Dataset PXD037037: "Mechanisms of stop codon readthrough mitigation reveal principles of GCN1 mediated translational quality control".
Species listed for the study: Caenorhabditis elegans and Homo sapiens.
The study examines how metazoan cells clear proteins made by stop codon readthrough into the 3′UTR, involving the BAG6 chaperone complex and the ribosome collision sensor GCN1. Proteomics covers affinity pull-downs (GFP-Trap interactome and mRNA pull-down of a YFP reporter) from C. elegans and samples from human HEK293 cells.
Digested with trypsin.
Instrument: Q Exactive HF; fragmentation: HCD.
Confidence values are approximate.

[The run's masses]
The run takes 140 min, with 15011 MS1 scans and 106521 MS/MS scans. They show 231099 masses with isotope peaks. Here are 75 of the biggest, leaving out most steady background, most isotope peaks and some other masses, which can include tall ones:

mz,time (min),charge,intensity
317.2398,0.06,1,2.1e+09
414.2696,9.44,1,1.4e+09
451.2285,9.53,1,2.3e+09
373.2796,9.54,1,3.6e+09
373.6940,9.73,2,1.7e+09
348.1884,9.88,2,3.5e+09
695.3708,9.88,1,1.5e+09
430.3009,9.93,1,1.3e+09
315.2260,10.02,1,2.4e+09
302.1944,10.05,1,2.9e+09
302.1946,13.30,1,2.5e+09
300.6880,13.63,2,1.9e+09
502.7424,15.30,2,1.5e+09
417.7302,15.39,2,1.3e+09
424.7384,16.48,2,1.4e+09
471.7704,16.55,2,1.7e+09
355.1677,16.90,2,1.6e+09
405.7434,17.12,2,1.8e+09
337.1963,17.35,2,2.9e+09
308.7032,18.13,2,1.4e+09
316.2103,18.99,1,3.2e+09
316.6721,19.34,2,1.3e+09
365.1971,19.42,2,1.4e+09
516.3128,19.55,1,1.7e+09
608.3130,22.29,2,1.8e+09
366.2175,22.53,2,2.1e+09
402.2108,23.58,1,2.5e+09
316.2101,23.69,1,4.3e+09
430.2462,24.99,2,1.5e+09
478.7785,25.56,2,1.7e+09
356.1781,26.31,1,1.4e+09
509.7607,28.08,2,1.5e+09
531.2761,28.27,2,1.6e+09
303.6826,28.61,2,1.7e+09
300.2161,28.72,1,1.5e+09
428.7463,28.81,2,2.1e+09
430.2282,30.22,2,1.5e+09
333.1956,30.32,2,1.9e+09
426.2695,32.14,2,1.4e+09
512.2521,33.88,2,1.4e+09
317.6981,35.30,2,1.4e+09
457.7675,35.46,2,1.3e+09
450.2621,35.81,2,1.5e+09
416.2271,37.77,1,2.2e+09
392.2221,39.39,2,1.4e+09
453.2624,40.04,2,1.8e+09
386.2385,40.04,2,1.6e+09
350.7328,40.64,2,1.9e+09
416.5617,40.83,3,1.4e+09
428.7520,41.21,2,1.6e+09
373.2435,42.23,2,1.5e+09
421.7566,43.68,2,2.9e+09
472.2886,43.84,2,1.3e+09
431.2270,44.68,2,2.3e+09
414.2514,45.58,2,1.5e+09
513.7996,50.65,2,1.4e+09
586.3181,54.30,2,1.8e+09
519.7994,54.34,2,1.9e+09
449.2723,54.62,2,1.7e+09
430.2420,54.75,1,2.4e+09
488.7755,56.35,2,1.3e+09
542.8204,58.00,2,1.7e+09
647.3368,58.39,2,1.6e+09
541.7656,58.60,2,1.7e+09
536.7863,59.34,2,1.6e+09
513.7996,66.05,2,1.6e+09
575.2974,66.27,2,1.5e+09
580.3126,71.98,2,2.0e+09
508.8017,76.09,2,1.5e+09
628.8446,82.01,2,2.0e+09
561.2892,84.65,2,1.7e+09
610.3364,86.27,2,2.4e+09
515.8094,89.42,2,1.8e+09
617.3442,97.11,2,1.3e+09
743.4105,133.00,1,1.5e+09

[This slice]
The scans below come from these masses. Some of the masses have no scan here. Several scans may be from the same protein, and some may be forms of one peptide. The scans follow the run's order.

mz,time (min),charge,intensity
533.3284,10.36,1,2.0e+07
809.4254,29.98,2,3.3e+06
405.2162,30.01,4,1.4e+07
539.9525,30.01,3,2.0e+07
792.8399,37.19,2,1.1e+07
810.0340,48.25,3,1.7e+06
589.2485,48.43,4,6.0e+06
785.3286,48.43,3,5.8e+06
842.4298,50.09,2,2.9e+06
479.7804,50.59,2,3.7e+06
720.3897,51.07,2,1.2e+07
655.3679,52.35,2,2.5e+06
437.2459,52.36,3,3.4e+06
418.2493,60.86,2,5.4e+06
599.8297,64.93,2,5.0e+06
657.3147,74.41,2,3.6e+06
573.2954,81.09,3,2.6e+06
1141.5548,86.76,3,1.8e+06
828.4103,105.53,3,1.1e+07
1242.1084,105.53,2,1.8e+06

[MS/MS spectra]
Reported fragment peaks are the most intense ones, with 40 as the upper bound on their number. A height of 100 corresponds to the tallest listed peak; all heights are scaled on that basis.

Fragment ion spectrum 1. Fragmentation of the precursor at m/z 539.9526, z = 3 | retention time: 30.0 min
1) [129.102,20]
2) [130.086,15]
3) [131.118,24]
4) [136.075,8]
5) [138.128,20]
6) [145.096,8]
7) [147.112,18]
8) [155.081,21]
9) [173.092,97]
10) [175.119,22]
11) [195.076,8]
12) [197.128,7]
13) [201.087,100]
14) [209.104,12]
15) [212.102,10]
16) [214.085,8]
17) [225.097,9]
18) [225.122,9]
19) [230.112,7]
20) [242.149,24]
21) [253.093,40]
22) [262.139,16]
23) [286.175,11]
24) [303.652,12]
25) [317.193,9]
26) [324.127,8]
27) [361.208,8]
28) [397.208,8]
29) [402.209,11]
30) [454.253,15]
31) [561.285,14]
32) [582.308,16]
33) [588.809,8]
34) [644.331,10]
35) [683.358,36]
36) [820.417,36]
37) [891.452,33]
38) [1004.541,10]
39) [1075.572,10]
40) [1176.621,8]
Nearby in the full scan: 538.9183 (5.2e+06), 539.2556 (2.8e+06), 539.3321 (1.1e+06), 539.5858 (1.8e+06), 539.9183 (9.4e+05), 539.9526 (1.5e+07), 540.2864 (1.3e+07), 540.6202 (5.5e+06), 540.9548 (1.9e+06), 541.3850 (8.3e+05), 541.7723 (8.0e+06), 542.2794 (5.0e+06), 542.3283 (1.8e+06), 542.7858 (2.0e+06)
Shortlist:
1. AELQTALAHTQHAAR - almost certain
Source protein: Golgin subfamily A member 2 (GOLGA2, Q08379, Homo sapiens)
Fragment matches: 201.087 b2, 173.092 a2, 683.358 y6, 820.417 y7, 891.452 y8, 242.149 int(LQ), 175.119 y1, 582.308 y5, 454.253 y4, 209.104 int(AH), 286.175 a3, 644.331 y12-NH3++, 1004.541 y9, 1075.572 y10, 212.102 int(QT-H2O), 317.193 y3, 588.809 y11++, 1176.621 y11, 230.112 int(QT)

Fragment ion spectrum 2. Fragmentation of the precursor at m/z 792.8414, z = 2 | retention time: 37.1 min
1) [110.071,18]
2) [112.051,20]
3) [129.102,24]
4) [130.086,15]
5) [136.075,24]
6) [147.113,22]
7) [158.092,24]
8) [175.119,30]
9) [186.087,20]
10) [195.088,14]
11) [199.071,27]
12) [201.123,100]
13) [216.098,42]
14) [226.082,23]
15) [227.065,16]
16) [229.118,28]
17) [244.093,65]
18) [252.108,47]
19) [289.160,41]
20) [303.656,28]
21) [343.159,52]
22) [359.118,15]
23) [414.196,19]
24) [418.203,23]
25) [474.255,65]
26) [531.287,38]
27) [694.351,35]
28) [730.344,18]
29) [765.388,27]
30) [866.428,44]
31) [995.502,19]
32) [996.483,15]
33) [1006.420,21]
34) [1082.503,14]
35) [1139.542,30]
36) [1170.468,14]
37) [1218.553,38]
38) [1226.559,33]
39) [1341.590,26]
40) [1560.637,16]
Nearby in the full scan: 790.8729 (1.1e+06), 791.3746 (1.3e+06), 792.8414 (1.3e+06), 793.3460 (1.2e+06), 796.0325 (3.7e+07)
Shortlist:
1. NEDSGSETAYLENR - almost certain
Source protein: Coiled-coil domain-containing protein 14 (CCDC14, Q49A88, Homo sapiens)
Fragment matches: 244.093 b2, 866.428 y7, 216.098 a2, 289.160 y2, 531.287 y4, 694.351 y5, 1226.559 y11, 1139.542 y10, 175.119 y1, 765.388 y6, 1341.590 y12, 136.075 Imm-Y, 158.092 y1-NH3, 418.203 y3, 226.082 b2-H2O, 227.065 b2-NH3, 359.118 b3, 1082.503 y9

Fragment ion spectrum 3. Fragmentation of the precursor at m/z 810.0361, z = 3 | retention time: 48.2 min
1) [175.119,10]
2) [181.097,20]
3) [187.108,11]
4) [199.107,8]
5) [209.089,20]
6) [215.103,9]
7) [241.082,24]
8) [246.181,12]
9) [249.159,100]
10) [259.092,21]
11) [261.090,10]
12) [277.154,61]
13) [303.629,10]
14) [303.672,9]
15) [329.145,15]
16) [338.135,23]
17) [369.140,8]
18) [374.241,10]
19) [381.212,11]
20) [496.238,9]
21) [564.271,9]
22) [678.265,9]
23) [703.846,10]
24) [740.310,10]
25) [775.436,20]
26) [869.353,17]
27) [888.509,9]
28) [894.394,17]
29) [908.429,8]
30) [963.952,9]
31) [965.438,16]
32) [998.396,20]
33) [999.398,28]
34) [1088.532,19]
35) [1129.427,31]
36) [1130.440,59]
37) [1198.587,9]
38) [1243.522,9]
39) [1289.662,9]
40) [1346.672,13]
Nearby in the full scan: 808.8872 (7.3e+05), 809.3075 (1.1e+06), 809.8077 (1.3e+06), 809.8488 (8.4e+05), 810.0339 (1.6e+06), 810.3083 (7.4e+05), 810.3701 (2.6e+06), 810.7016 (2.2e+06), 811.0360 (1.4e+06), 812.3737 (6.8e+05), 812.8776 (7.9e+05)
Shortlist:
1. EPEEQTAC(cam)HGPSGC(cam)LSNSLQVK - highly likely
Source protein: Coiled-coil domain-containing protein 14 (CCDC14, Q49A88, Homo sapiens)
Fragment matches: 338.135 b3-H2O, 209.089 b2-H2O, 775.436 y7, 1088.532 y10-NH3, 1346.672 y13, 246.181 y2, 374.241 y3, 1289.662 y12, 963.952 y18-NH3++, 888.509 y8, 199.107 a2, 908.429 y17++

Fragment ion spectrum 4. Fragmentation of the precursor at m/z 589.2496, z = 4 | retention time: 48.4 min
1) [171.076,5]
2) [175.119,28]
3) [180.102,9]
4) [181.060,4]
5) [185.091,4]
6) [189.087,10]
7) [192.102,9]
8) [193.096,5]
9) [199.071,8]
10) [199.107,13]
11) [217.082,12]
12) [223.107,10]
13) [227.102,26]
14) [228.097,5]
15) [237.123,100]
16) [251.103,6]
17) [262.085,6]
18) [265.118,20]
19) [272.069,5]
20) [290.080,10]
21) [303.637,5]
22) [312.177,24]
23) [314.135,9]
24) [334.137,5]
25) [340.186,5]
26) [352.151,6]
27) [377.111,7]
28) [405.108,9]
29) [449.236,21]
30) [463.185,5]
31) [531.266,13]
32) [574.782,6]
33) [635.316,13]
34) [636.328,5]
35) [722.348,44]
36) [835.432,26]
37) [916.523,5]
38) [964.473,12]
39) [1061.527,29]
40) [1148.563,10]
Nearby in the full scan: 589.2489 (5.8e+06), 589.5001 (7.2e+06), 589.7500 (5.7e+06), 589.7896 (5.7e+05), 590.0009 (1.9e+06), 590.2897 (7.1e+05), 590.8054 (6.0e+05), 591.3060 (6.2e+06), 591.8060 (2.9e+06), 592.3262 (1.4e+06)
Shortlist:
1. TYSEC(cam)EDGTYSPEISWHHR - almost certain
Source protein: Phosphatidylserine synthase 1 (PTDSS1, P48651, Homo sapiens)
Fragment matches: 237.123 a2, 722.348 y5, 1061.527 y8, 175.119 y1, 835.432 y6, 227.102 int(PE), 312.177 y2, 449.236 y3, 265.118 b2, 635.316 y4, 531.266 y8++, 199.107 int(PE-CO), 964.473 y7, 217.082 int(SE), 223.107 int(YS-CO), 1148.563 y9, 189.087 int(SE-CO), 290.080 int(EC(cam)), 314.135 int(SPE), 405.108 int(C(cam)ED), 199.071 int(SE-H2O), 377.111 int(SEC(cam)), 262.085 int(EC(cam)-CO), 251.103 int(YS), 574.782 y9++, 352.151 b3, 340.186 int(PEI), 272.069 int(EC(cam)-H2O), 463.185 b4-H2O, 334.137 b3-H2O, 185.091 int(SP)

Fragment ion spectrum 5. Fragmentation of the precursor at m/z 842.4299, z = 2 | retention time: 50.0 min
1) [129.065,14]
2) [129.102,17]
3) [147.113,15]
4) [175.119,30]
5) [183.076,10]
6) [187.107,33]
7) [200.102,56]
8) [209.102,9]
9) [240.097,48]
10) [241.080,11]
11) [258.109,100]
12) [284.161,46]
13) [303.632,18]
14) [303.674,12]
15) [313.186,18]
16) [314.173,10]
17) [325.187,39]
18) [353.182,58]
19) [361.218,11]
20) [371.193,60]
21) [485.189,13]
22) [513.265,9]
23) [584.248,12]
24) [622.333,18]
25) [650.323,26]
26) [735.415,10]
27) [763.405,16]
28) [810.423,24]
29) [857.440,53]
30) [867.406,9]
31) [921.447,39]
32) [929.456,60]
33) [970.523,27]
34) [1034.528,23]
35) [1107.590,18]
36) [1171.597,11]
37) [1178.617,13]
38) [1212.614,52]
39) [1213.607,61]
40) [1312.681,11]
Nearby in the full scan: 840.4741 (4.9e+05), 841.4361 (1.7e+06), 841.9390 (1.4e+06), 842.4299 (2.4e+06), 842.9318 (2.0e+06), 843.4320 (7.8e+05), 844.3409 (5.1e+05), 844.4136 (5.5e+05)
Shortlist:
1. AQLEAHLGQVM(ox)ESVR - almost certain
Source protein: Golgin subfamily A member 2 (GOLGA2, Q08379, Homo sapiens)
Fragment matches: 371.193 int(QLE), 353.182 int(QLE-H2O), 200.102 b2, 857.440 y8-CH4SO, 921.447 y8, 175.119 y1, 970.523 y9-CH4SO, 650.323 b6, 810.423 precursor-CH4SO++, 1034.528 y9, 622.333 a6, 1107.590 y10-CH4SO, 313.186 b3, 763.405 b7, 361.218 y3, 1171.597 y10, 183.076 b2-NH3, 735.415 a7, 314.173 int(LEA), 513.265 b5

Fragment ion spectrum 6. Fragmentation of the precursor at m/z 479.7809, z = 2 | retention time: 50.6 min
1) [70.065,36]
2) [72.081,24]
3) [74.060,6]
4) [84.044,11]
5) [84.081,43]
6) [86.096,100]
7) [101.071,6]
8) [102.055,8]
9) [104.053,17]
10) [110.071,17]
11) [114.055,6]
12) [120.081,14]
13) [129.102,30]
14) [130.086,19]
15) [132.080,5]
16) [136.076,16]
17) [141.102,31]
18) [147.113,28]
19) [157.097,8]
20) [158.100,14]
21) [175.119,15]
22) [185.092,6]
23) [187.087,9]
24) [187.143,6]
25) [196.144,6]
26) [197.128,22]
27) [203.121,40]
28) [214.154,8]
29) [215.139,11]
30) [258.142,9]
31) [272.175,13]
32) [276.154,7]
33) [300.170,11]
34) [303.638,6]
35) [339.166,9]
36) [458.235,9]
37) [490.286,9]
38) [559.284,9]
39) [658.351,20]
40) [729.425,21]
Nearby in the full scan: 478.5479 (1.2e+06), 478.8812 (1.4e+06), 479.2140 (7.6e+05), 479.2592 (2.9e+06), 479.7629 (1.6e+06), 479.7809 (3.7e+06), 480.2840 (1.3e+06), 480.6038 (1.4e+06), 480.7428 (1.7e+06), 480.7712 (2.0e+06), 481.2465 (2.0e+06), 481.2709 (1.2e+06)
Shortlist:
1. QLNITIEK - highly likely
Source protein: Golgin subfamily A member 2 (GOLGA2, Q08379, Homo sapiens)
Fragment matches: 86.096 Imm-L/I, 84.081 Imm-K-NH3, 129.102 y1-H2O, 147.113 y1, 130.086 y1-NH3, 84.044 Imm-E-H2O, 258.142 y2-H2O, 490.286 y4, 339.166 b3-NH3, 102.055 Imm-E, 214.154 a2, 276.154 y2, 74.060 Imm-T, 101.071 a1

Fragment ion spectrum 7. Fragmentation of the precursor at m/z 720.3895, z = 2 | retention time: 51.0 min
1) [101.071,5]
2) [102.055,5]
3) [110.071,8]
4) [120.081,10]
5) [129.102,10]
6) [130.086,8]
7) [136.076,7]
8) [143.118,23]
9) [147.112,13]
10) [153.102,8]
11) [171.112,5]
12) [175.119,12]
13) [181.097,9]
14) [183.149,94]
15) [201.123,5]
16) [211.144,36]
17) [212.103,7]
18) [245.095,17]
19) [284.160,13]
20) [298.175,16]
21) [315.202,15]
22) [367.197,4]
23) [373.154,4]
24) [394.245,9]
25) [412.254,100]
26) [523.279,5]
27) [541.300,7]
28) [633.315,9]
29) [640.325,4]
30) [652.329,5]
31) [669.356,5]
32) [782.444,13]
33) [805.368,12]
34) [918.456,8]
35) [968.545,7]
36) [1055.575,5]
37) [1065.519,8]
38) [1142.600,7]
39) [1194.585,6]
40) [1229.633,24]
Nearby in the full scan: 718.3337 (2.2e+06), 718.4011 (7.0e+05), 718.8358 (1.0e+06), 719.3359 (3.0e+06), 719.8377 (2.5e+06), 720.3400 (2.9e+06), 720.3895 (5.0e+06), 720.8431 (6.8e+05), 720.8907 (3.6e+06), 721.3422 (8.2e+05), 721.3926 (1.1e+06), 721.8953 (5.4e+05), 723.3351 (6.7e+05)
Shortlist:
1. PLSSSSVLQEPPAK - almost certain
Source protein: Zinc finger CCCH domain-containing protein 11A (ZC3H11A, O75152, Homo sapiens) (or a close relative)
Fragment matches: 412.254 y4, 183.149 a2, 211.144 b2, 1229.633 y12, 298.175 b3, 315.202 y3, 147.112 y1, 782.444 y7, 129.102 y1-H2O, 394.245 y4-H2O, 130.086 y1-NH3, 541.300 y5, 968.545 y9, 1142.600 y11, 669.356 y6, 652.329 y6-NH3, 1055.575 y10, 523.279 y5-H2O, 201.123 y2-NH3, 102.055 Imm-E, 101.071 Imm-Q, 640.325 b7-H2O, 367.197 b4-H2O

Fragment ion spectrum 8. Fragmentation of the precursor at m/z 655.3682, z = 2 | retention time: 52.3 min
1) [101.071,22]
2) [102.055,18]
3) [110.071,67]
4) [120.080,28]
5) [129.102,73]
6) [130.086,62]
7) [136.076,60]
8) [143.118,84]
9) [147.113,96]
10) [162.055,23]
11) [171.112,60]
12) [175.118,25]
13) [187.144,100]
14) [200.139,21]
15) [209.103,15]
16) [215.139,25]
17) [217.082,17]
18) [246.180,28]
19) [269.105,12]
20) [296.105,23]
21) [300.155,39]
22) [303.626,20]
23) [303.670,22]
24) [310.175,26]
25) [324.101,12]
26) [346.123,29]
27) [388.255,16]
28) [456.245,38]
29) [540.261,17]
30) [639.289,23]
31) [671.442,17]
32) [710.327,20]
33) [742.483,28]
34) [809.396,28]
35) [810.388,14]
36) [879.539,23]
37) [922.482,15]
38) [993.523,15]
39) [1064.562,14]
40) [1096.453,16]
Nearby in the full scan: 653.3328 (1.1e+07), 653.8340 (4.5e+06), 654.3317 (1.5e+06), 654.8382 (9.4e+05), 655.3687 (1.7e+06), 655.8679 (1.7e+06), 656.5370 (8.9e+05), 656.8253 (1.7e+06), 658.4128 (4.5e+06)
Shortlist:
1. AVEMHAAVIAAVK - almost certain
Source protein: Zinc finger CCCH domain-containing protein 11A (ZC3H11A, O75152, Homo sapiens)
Fragment matches: 147.113 y1, 143.118 a2, 129.102 y1-H2O, 110.071 Imm-H, 130.086 y1-NH3, 171.112 b2, 300.155 b3, 809.396 b8, 246.180 y2, 742.483 y8, 879.539 y9, 639.289 b6, 710.327 b7, 102.055 Imm-E, 671.442 y7, 388.255 y4, 993.523 b10, 209.103 int(HA), 922.482 b9, 1064.562 b11, 269.105 int(MH)

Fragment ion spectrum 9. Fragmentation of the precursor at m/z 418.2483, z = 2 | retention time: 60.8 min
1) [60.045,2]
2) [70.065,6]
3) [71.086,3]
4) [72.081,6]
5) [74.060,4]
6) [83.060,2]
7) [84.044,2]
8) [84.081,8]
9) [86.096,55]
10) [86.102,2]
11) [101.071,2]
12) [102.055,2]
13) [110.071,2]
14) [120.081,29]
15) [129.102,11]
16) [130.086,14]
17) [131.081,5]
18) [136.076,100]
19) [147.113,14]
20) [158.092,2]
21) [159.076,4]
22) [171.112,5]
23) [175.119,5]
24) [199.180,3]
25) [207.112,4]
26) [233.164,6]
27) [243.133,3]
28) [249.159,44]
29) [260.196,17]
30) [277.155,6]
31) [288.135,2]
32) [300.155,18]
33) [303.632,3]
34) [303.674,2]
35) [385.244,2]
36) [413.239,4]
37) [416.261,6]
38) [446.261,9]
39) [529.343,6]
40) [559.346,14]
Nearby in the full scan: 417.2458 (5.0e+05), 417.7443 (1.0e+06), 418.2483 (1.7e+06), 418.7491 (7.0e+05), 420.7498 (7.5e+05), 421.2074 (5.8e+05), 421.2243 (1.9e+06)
Shortlist:
1. YLLGELK - more likely than not
Source protein: Coiled-coil domain-containing protein 14 (CCDC14, Q49A88, Homo sapiens) (or a close relative), if the peptide is right
Fragment matches: 136.076 Imm-Y, 86.096 Imm-L/I, 249.159 a2, 300.155 int(LGE), 260.196 y2, 147.113 y1, 559.346 y5, 130.086 y1-NH3, 129.102 y1-H2O, 446.261 y4, 84.081 Imm-K-NH3, 277.155 b2, 171.112 int(LG), 413.239 int(LLGE), 243.133 int(EL), 102.055 Imm-E, 84.044 Imm-E-H2O

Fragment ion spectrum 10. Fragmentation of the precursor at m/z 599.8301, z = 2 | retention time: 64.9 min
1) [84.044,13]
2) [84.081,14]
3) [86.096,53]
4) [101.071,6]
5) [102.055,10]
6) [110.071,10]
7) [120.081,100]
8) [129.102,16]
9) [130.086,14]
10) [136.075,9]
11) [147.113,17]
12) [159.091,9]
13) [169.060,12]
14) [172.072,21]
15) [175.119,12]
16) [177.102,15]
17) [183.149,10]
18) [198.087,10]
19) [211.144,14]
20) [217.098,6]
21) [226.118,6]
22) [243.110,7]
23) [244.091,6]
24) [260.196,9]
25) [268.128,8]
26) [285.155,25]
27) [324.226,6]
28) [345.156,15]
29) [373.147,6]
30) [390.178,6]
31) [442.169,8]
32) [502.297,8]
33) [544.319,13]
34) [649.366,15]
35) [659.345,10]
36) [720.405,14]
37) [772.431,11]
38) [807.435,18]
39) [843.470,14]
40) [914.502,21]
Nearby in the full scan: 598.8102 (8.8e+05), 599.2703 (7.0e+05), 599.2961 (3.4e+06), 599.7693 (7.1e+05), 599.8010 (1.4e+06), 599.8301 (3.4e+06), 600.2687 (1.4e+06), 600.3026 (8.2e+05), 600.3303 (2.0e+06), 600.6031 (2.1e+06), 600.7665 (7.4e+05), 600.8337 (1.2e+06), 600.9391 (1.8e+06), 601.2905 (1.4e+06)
Shortlist:
1. NGLAALDANIAR - almost certain
Source protein: Coiled-coil domain-containing protein 14 (CCDC14, Q49A88, Homo sapiens)
Fragment matches: 86.096 Imm-L/I, 285.155 b3, 172.072 b2, 914.502 y9, 843.470 y8, 544.319 y5, 175.119 y1, 772.431 y7, 659.345 y6, 268.128 b3-NH3
Looks chimeric with: EGGFSAFNQLK, 2+, precursor 599.29. Ions: 147.113 y1, 244.091 b3, 260.196 y2, 502.297 y4, 649.366 y5, 720.405 y6, 807.435 y7

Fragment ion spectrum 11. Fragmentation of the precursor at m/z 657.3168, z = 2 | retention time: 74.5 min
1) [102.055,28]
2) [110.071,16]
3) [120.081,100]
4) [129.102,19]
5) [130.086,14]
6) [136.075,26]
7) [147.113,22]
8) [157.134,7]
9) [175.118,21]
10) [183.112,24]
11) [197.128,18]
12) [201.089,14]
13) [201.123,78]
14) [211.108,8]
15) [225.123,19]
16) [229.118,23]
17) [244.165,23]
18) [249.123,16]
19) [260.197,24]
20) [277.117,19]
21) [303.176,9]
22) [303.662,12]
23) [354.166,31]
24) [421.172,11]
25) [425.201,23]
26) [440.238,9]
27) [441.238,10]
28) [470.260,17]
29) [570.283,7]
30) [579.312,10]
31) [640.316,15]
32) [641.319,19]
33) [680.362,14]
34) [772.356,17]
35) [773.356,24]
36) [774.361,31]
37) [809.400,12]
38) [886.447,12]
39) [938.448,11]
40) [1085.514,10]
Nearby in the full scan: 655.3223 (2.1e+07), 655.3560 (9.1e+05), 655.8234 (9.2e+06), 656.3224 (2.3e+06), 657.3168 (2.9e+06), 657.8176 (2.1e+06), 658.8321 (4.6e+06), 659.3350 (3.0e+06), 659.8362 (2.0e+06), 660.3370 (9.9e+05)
Shortlist:
1. EVFEETGFDIK - almost certain
Source protein: m7GpppN-mRNA hydrolase (DCP2, Q8IU60, Homo sapiens)
Fragment matches: 120.081 Imm-F, 201.123 a2, 102.055 a1, 260.197 y2, 229.118 b2, 147.113 y1, 277.117 int(FE), 129.102 y1-H2O, 249.123 int(FE-CO), 130.086 y1-NH3, 680.362 y6, 809.400 y7, 421.172 int(TGFD), 938.448 y8, 579.312 y5, 1085.514 y9, 211.108 b2-H2O

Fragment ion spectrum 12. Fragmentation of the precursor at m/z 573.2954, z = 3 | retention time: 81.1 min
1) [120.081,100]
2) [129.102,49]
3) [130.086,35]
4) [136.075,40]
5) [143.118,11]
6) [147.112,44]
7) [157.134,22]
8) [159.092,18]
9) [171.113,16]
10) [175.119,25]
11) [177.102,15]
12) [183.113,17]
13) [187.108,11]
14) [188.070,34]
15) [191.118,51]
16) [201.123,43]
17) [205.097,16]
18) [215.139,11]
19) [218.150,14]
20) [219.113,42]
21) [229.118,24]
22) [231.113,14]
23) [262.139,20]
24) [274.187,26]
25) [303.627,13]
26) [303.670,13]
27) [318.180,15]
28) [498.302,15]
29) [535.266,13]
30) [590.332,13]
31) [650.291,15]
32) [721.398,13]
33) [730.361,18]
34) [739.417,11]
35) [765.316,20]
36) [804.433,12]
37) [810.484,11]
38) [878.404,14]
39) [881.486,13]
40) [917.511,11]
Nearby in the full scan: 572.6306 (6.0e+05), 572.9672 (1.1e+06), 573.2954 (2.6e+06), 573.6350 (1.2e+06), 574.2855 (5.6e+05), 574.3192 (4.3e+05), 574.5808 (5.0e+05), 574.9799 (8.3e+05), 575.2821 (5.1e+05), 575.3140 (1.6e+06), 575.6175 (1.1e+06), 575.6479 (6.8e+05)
Shortlist:
1. RVEIPGSVLDDLC(cam)SR at M+2 - almost certain
Source protein: m7GpppN-mRNA hydrolase (DCP2, Q8IU60, Homo sapiens)
Fragment matches: 120.081 b2-NH3++, 175.119 y1, 765.316 y6, 318.180 b6-NH3++, 498.302 b4, 650.291 y5, 878.404 y7, 721.398 b7-H2O, 535.266 y4, 739.417 b7

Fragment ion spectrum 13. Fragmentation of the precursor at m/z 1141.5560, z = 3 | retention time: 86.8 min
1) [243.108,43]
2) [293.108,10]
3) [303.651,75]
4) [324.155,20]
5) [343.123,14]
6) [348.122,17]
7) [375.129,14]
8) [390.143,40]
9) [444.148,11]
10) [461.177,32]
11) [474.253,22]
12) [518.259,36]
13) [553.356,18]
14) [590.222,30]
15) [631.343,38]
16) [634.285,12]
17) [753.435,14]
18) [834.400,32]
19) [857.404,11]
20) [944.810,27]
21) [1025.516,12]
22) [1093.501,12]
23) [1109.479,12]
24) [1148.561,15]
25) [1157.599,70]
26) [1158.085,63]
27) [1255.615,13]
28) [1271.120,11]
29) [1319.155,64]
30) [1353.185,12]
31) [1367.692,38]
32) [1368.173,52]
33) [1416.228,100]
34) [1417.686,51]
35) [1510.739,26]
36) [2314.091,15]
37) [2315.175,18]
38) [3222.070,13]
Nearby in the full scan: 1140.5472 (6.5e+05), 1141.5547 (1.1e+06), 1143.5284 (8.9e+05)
Shortlist:
1. NQM(ox)AEPPPPEPPAGPSEVEQQLQAEAEHLRK at M+2 - highly likely
Source protein: Golgin subfamily A member 2 (GOLGA2, Q08379, Homo sapiens)
Fragment matches: 1416.228 y26++, 1157.599 y21++, 1319.155 y24++, 243.108 b2, 390.143 b3, 1367.692 y25++, 518.259 int(PPPPE), 461.177 b4, 590.222 b5, 324.155 int(EPP), 553.356 y4, 348.122 int(M(ox)AE), 753.435 y6, 444.148 b4-NH3

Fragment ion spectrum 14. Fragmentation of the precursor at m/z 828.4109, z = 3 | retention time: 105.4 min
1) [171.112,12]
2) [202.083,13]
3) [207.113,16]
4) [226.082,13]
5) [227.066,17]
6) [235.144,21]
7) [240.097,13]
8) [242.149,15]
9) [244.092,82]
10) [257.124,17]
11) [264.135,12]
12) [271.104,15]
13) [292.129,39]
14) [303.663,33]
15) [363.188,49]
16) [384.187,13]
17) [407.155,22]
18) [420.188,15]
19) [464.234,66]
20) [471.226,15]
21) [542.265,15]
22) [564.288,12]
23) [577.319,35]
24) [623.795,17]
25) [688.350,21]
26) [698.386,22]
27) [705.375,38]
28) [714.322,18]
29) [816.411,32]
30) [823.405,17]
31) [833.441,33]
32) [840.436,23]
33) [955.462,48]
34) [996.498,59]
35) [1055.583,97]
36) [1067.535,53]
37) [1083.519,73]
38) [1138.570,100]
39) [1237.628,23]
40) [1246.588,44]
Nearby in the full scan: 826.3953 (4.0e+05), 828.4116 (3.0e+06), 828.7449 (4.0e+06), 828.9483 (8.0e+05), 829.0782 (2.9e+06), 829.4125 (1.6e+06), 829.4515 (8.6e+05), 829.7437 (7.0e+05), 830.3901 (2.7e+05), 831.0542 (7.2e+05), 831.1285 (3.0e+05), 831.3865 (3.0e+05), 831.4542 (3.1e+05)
Shortlist:
1. DQYLGHLQQYVAAYQQLTSEK - almost certain
Source protein: Golgin subfamily A member 2 (GOLGA2, Q08379, Homo sapiens)
Fragment matches: 1138.570 y10, 244.092 b2, 1083.519 b9, 464.234 y4, 996.498 y8, 1067.535 y9, 363.188 y3, 955.462 b8, 1246.588 b10, 292.129 int(QY), 705.375 y6, 577.319 y5, 833.441 y7, 816.411 y7-NH3, 407.155 b3, 688.350 y6-NH3, 714.322 b6, 623.795 b10++, 257.124 int(QQ), 227.066 b2-NH3, 242.149 int(LQ), 420.188 int(QQY), 542.265 b9++, 226.082 b2-H2O, 264.135 int(QY-CO), 171.112 int(LG)

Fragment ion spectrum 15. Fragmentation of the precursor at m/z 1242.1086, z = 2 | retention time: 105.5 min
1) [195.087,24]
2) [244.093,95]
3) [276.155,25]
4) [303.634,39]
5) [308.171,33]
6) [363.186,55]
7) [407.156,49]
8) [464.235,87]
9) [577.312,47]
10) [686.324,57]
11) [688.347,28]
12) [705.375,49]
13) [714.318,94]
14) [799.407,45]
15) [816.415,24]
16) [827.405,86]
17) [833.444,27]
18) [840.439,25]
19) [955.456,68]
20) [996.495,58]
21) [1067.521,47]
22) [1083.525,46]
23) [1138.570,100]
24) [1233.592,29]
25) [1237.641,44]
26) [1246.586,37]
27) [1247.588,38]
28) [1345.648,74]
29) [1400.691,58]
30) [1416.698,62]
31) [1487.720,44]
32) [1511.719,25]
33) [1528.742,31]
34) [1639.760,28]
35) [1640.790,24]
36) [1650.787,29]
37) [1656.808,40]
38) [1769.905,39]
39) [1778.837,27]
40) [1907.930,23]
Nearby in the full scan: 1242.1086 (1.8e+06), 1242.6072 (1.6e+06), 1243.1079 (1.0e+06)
Same neutral mass as scan 14, at another charge and at about the same time. Recurring here: scan 14's y3, y4, y5, y6, y7, y8, y9 and y10.
Shortlist:
1. DQYLGHLQQYVAAYQQLTSEK - almost certain
Source protein: Golgin subfamily A member 2 (GOLGA2, Q08379, Homo sapiens)
Fragment matches: 1138.570 y10, 244.093 b2, 714.318 b6, 464.235 y4, 827.405 b7, 1345.648 b11, 955.456 b8, 1416.698 b12, 1400.691 y12, 996.495 y8, 686.324 a6, 363.186 y3, 705.375 y6, 407.156 b3, 577.312 y5, 1067.521 y9, 1083.525 b9, 799.407 a7, 1487.720 b13, 1237.641 y11, 1656.808 y14, 1769.905 y15, 1247.588 b10 M+1, 1246.586 b10, 308.171 int(LGH), 1528.742 y13, 1650.787 b14, 1233.592 precursor-NH3++, 688.347 y6-NH3, 833.444 y7, 1778.837 b15, 276.155 y2, 1511.719 y13-NH3, 195.087 int(GH), 816.415 y7-NH3

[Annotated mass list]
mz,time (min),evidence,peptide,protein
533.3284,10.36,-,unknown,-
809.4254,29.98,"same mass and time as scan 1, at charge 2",AELQTALAHTQHAAR,GOLGA2
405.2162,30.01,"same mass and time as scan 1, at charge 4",AELQTALAHTQHAAR,GOLGA2
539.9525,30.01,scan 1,AELQTALAHTQHAAR,GOLGA2
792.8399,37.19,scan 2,NEDSGSETAYLENR,CCDC14
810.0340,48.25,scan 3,EPEEQTAC(cam)HGPSGC(cam)LSNSLQVK,CCDC14
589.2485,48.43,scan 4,TYSEC(cam)EDGTYSPEISWHHR,PTDSS1
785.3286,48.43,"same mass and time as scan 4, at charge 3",TYSEC(cam)EDGTYSPEISWHHR,PTDSS1
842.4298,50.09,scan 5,AQLEAHLGQVM(ox)ESVR,GOLGA2
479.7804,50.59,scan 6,QLNITIEK,GOLGA2
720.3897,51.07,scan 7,PLSSSSVLQEPPAK,ZC3H11A (or a close relative)
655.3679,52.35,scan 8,AVEMHAAVIAAVK,ZC3H11A
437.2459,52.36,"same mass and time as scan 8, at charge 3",AVEMHAAVIAAVK,ZC3H11A
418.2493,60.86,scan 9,YLLGELK (uncertain),"CCDC14 (or a close relative), if the peptide is right"
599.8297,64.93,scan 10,NGLAALDANIAR,CCDC14
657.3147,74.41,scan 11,EVFEETGFDIK,DCP2
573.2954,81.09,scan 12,RVEIPGSVLDDLC(cam)SR at M+2,DCP2
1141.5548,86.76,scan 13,NQM(ox)AEPPPPEPPAGPSEVEQQLQAEAEHLRK at M+2,GOLGA2
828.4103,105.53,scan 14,DQYLGHLQQYVAAYQQLTSEK,GOLGA2
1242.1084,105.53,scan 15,DQYLGHLQQYVAAYQQLTSEK,GOLGA2

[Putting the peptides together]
- Scans 1, 5, 6, 13, 14 and 15: 5 peptides of Golgin subfamily A member 2 (GOLGA2, Q08379, Homo sapiens). These scans cover residues 179-186, 231-245, 373-387, 444-474 and 613-633 of its 1002 residues.
- Scans 2, 3 and 10: 3 peptides of Coiled-coil domain-containing protein 14 (CCDC14, Q49A88, Homo sapiens). These scans cover residues 121-134, 873-894 and 930-941 of its 953 residues. Scan 9 may belong here too.
- Scans 7 and 8: 2 peptides of Zinc finger CCCH domain-containing protein 11A (ZC3H11A, O75152, Homo sapiens). These scans cover residues 672-698 of its 810 residues. 1 of the peptides could also come from a close relative.
- Scans 11 and 12: 2 peptides of m7GpppN-mRNA hydrolase (DCP2, Q8IU60, Homo sapiens). These scans cover residues 5-19 and 144-154 of its 420 residues.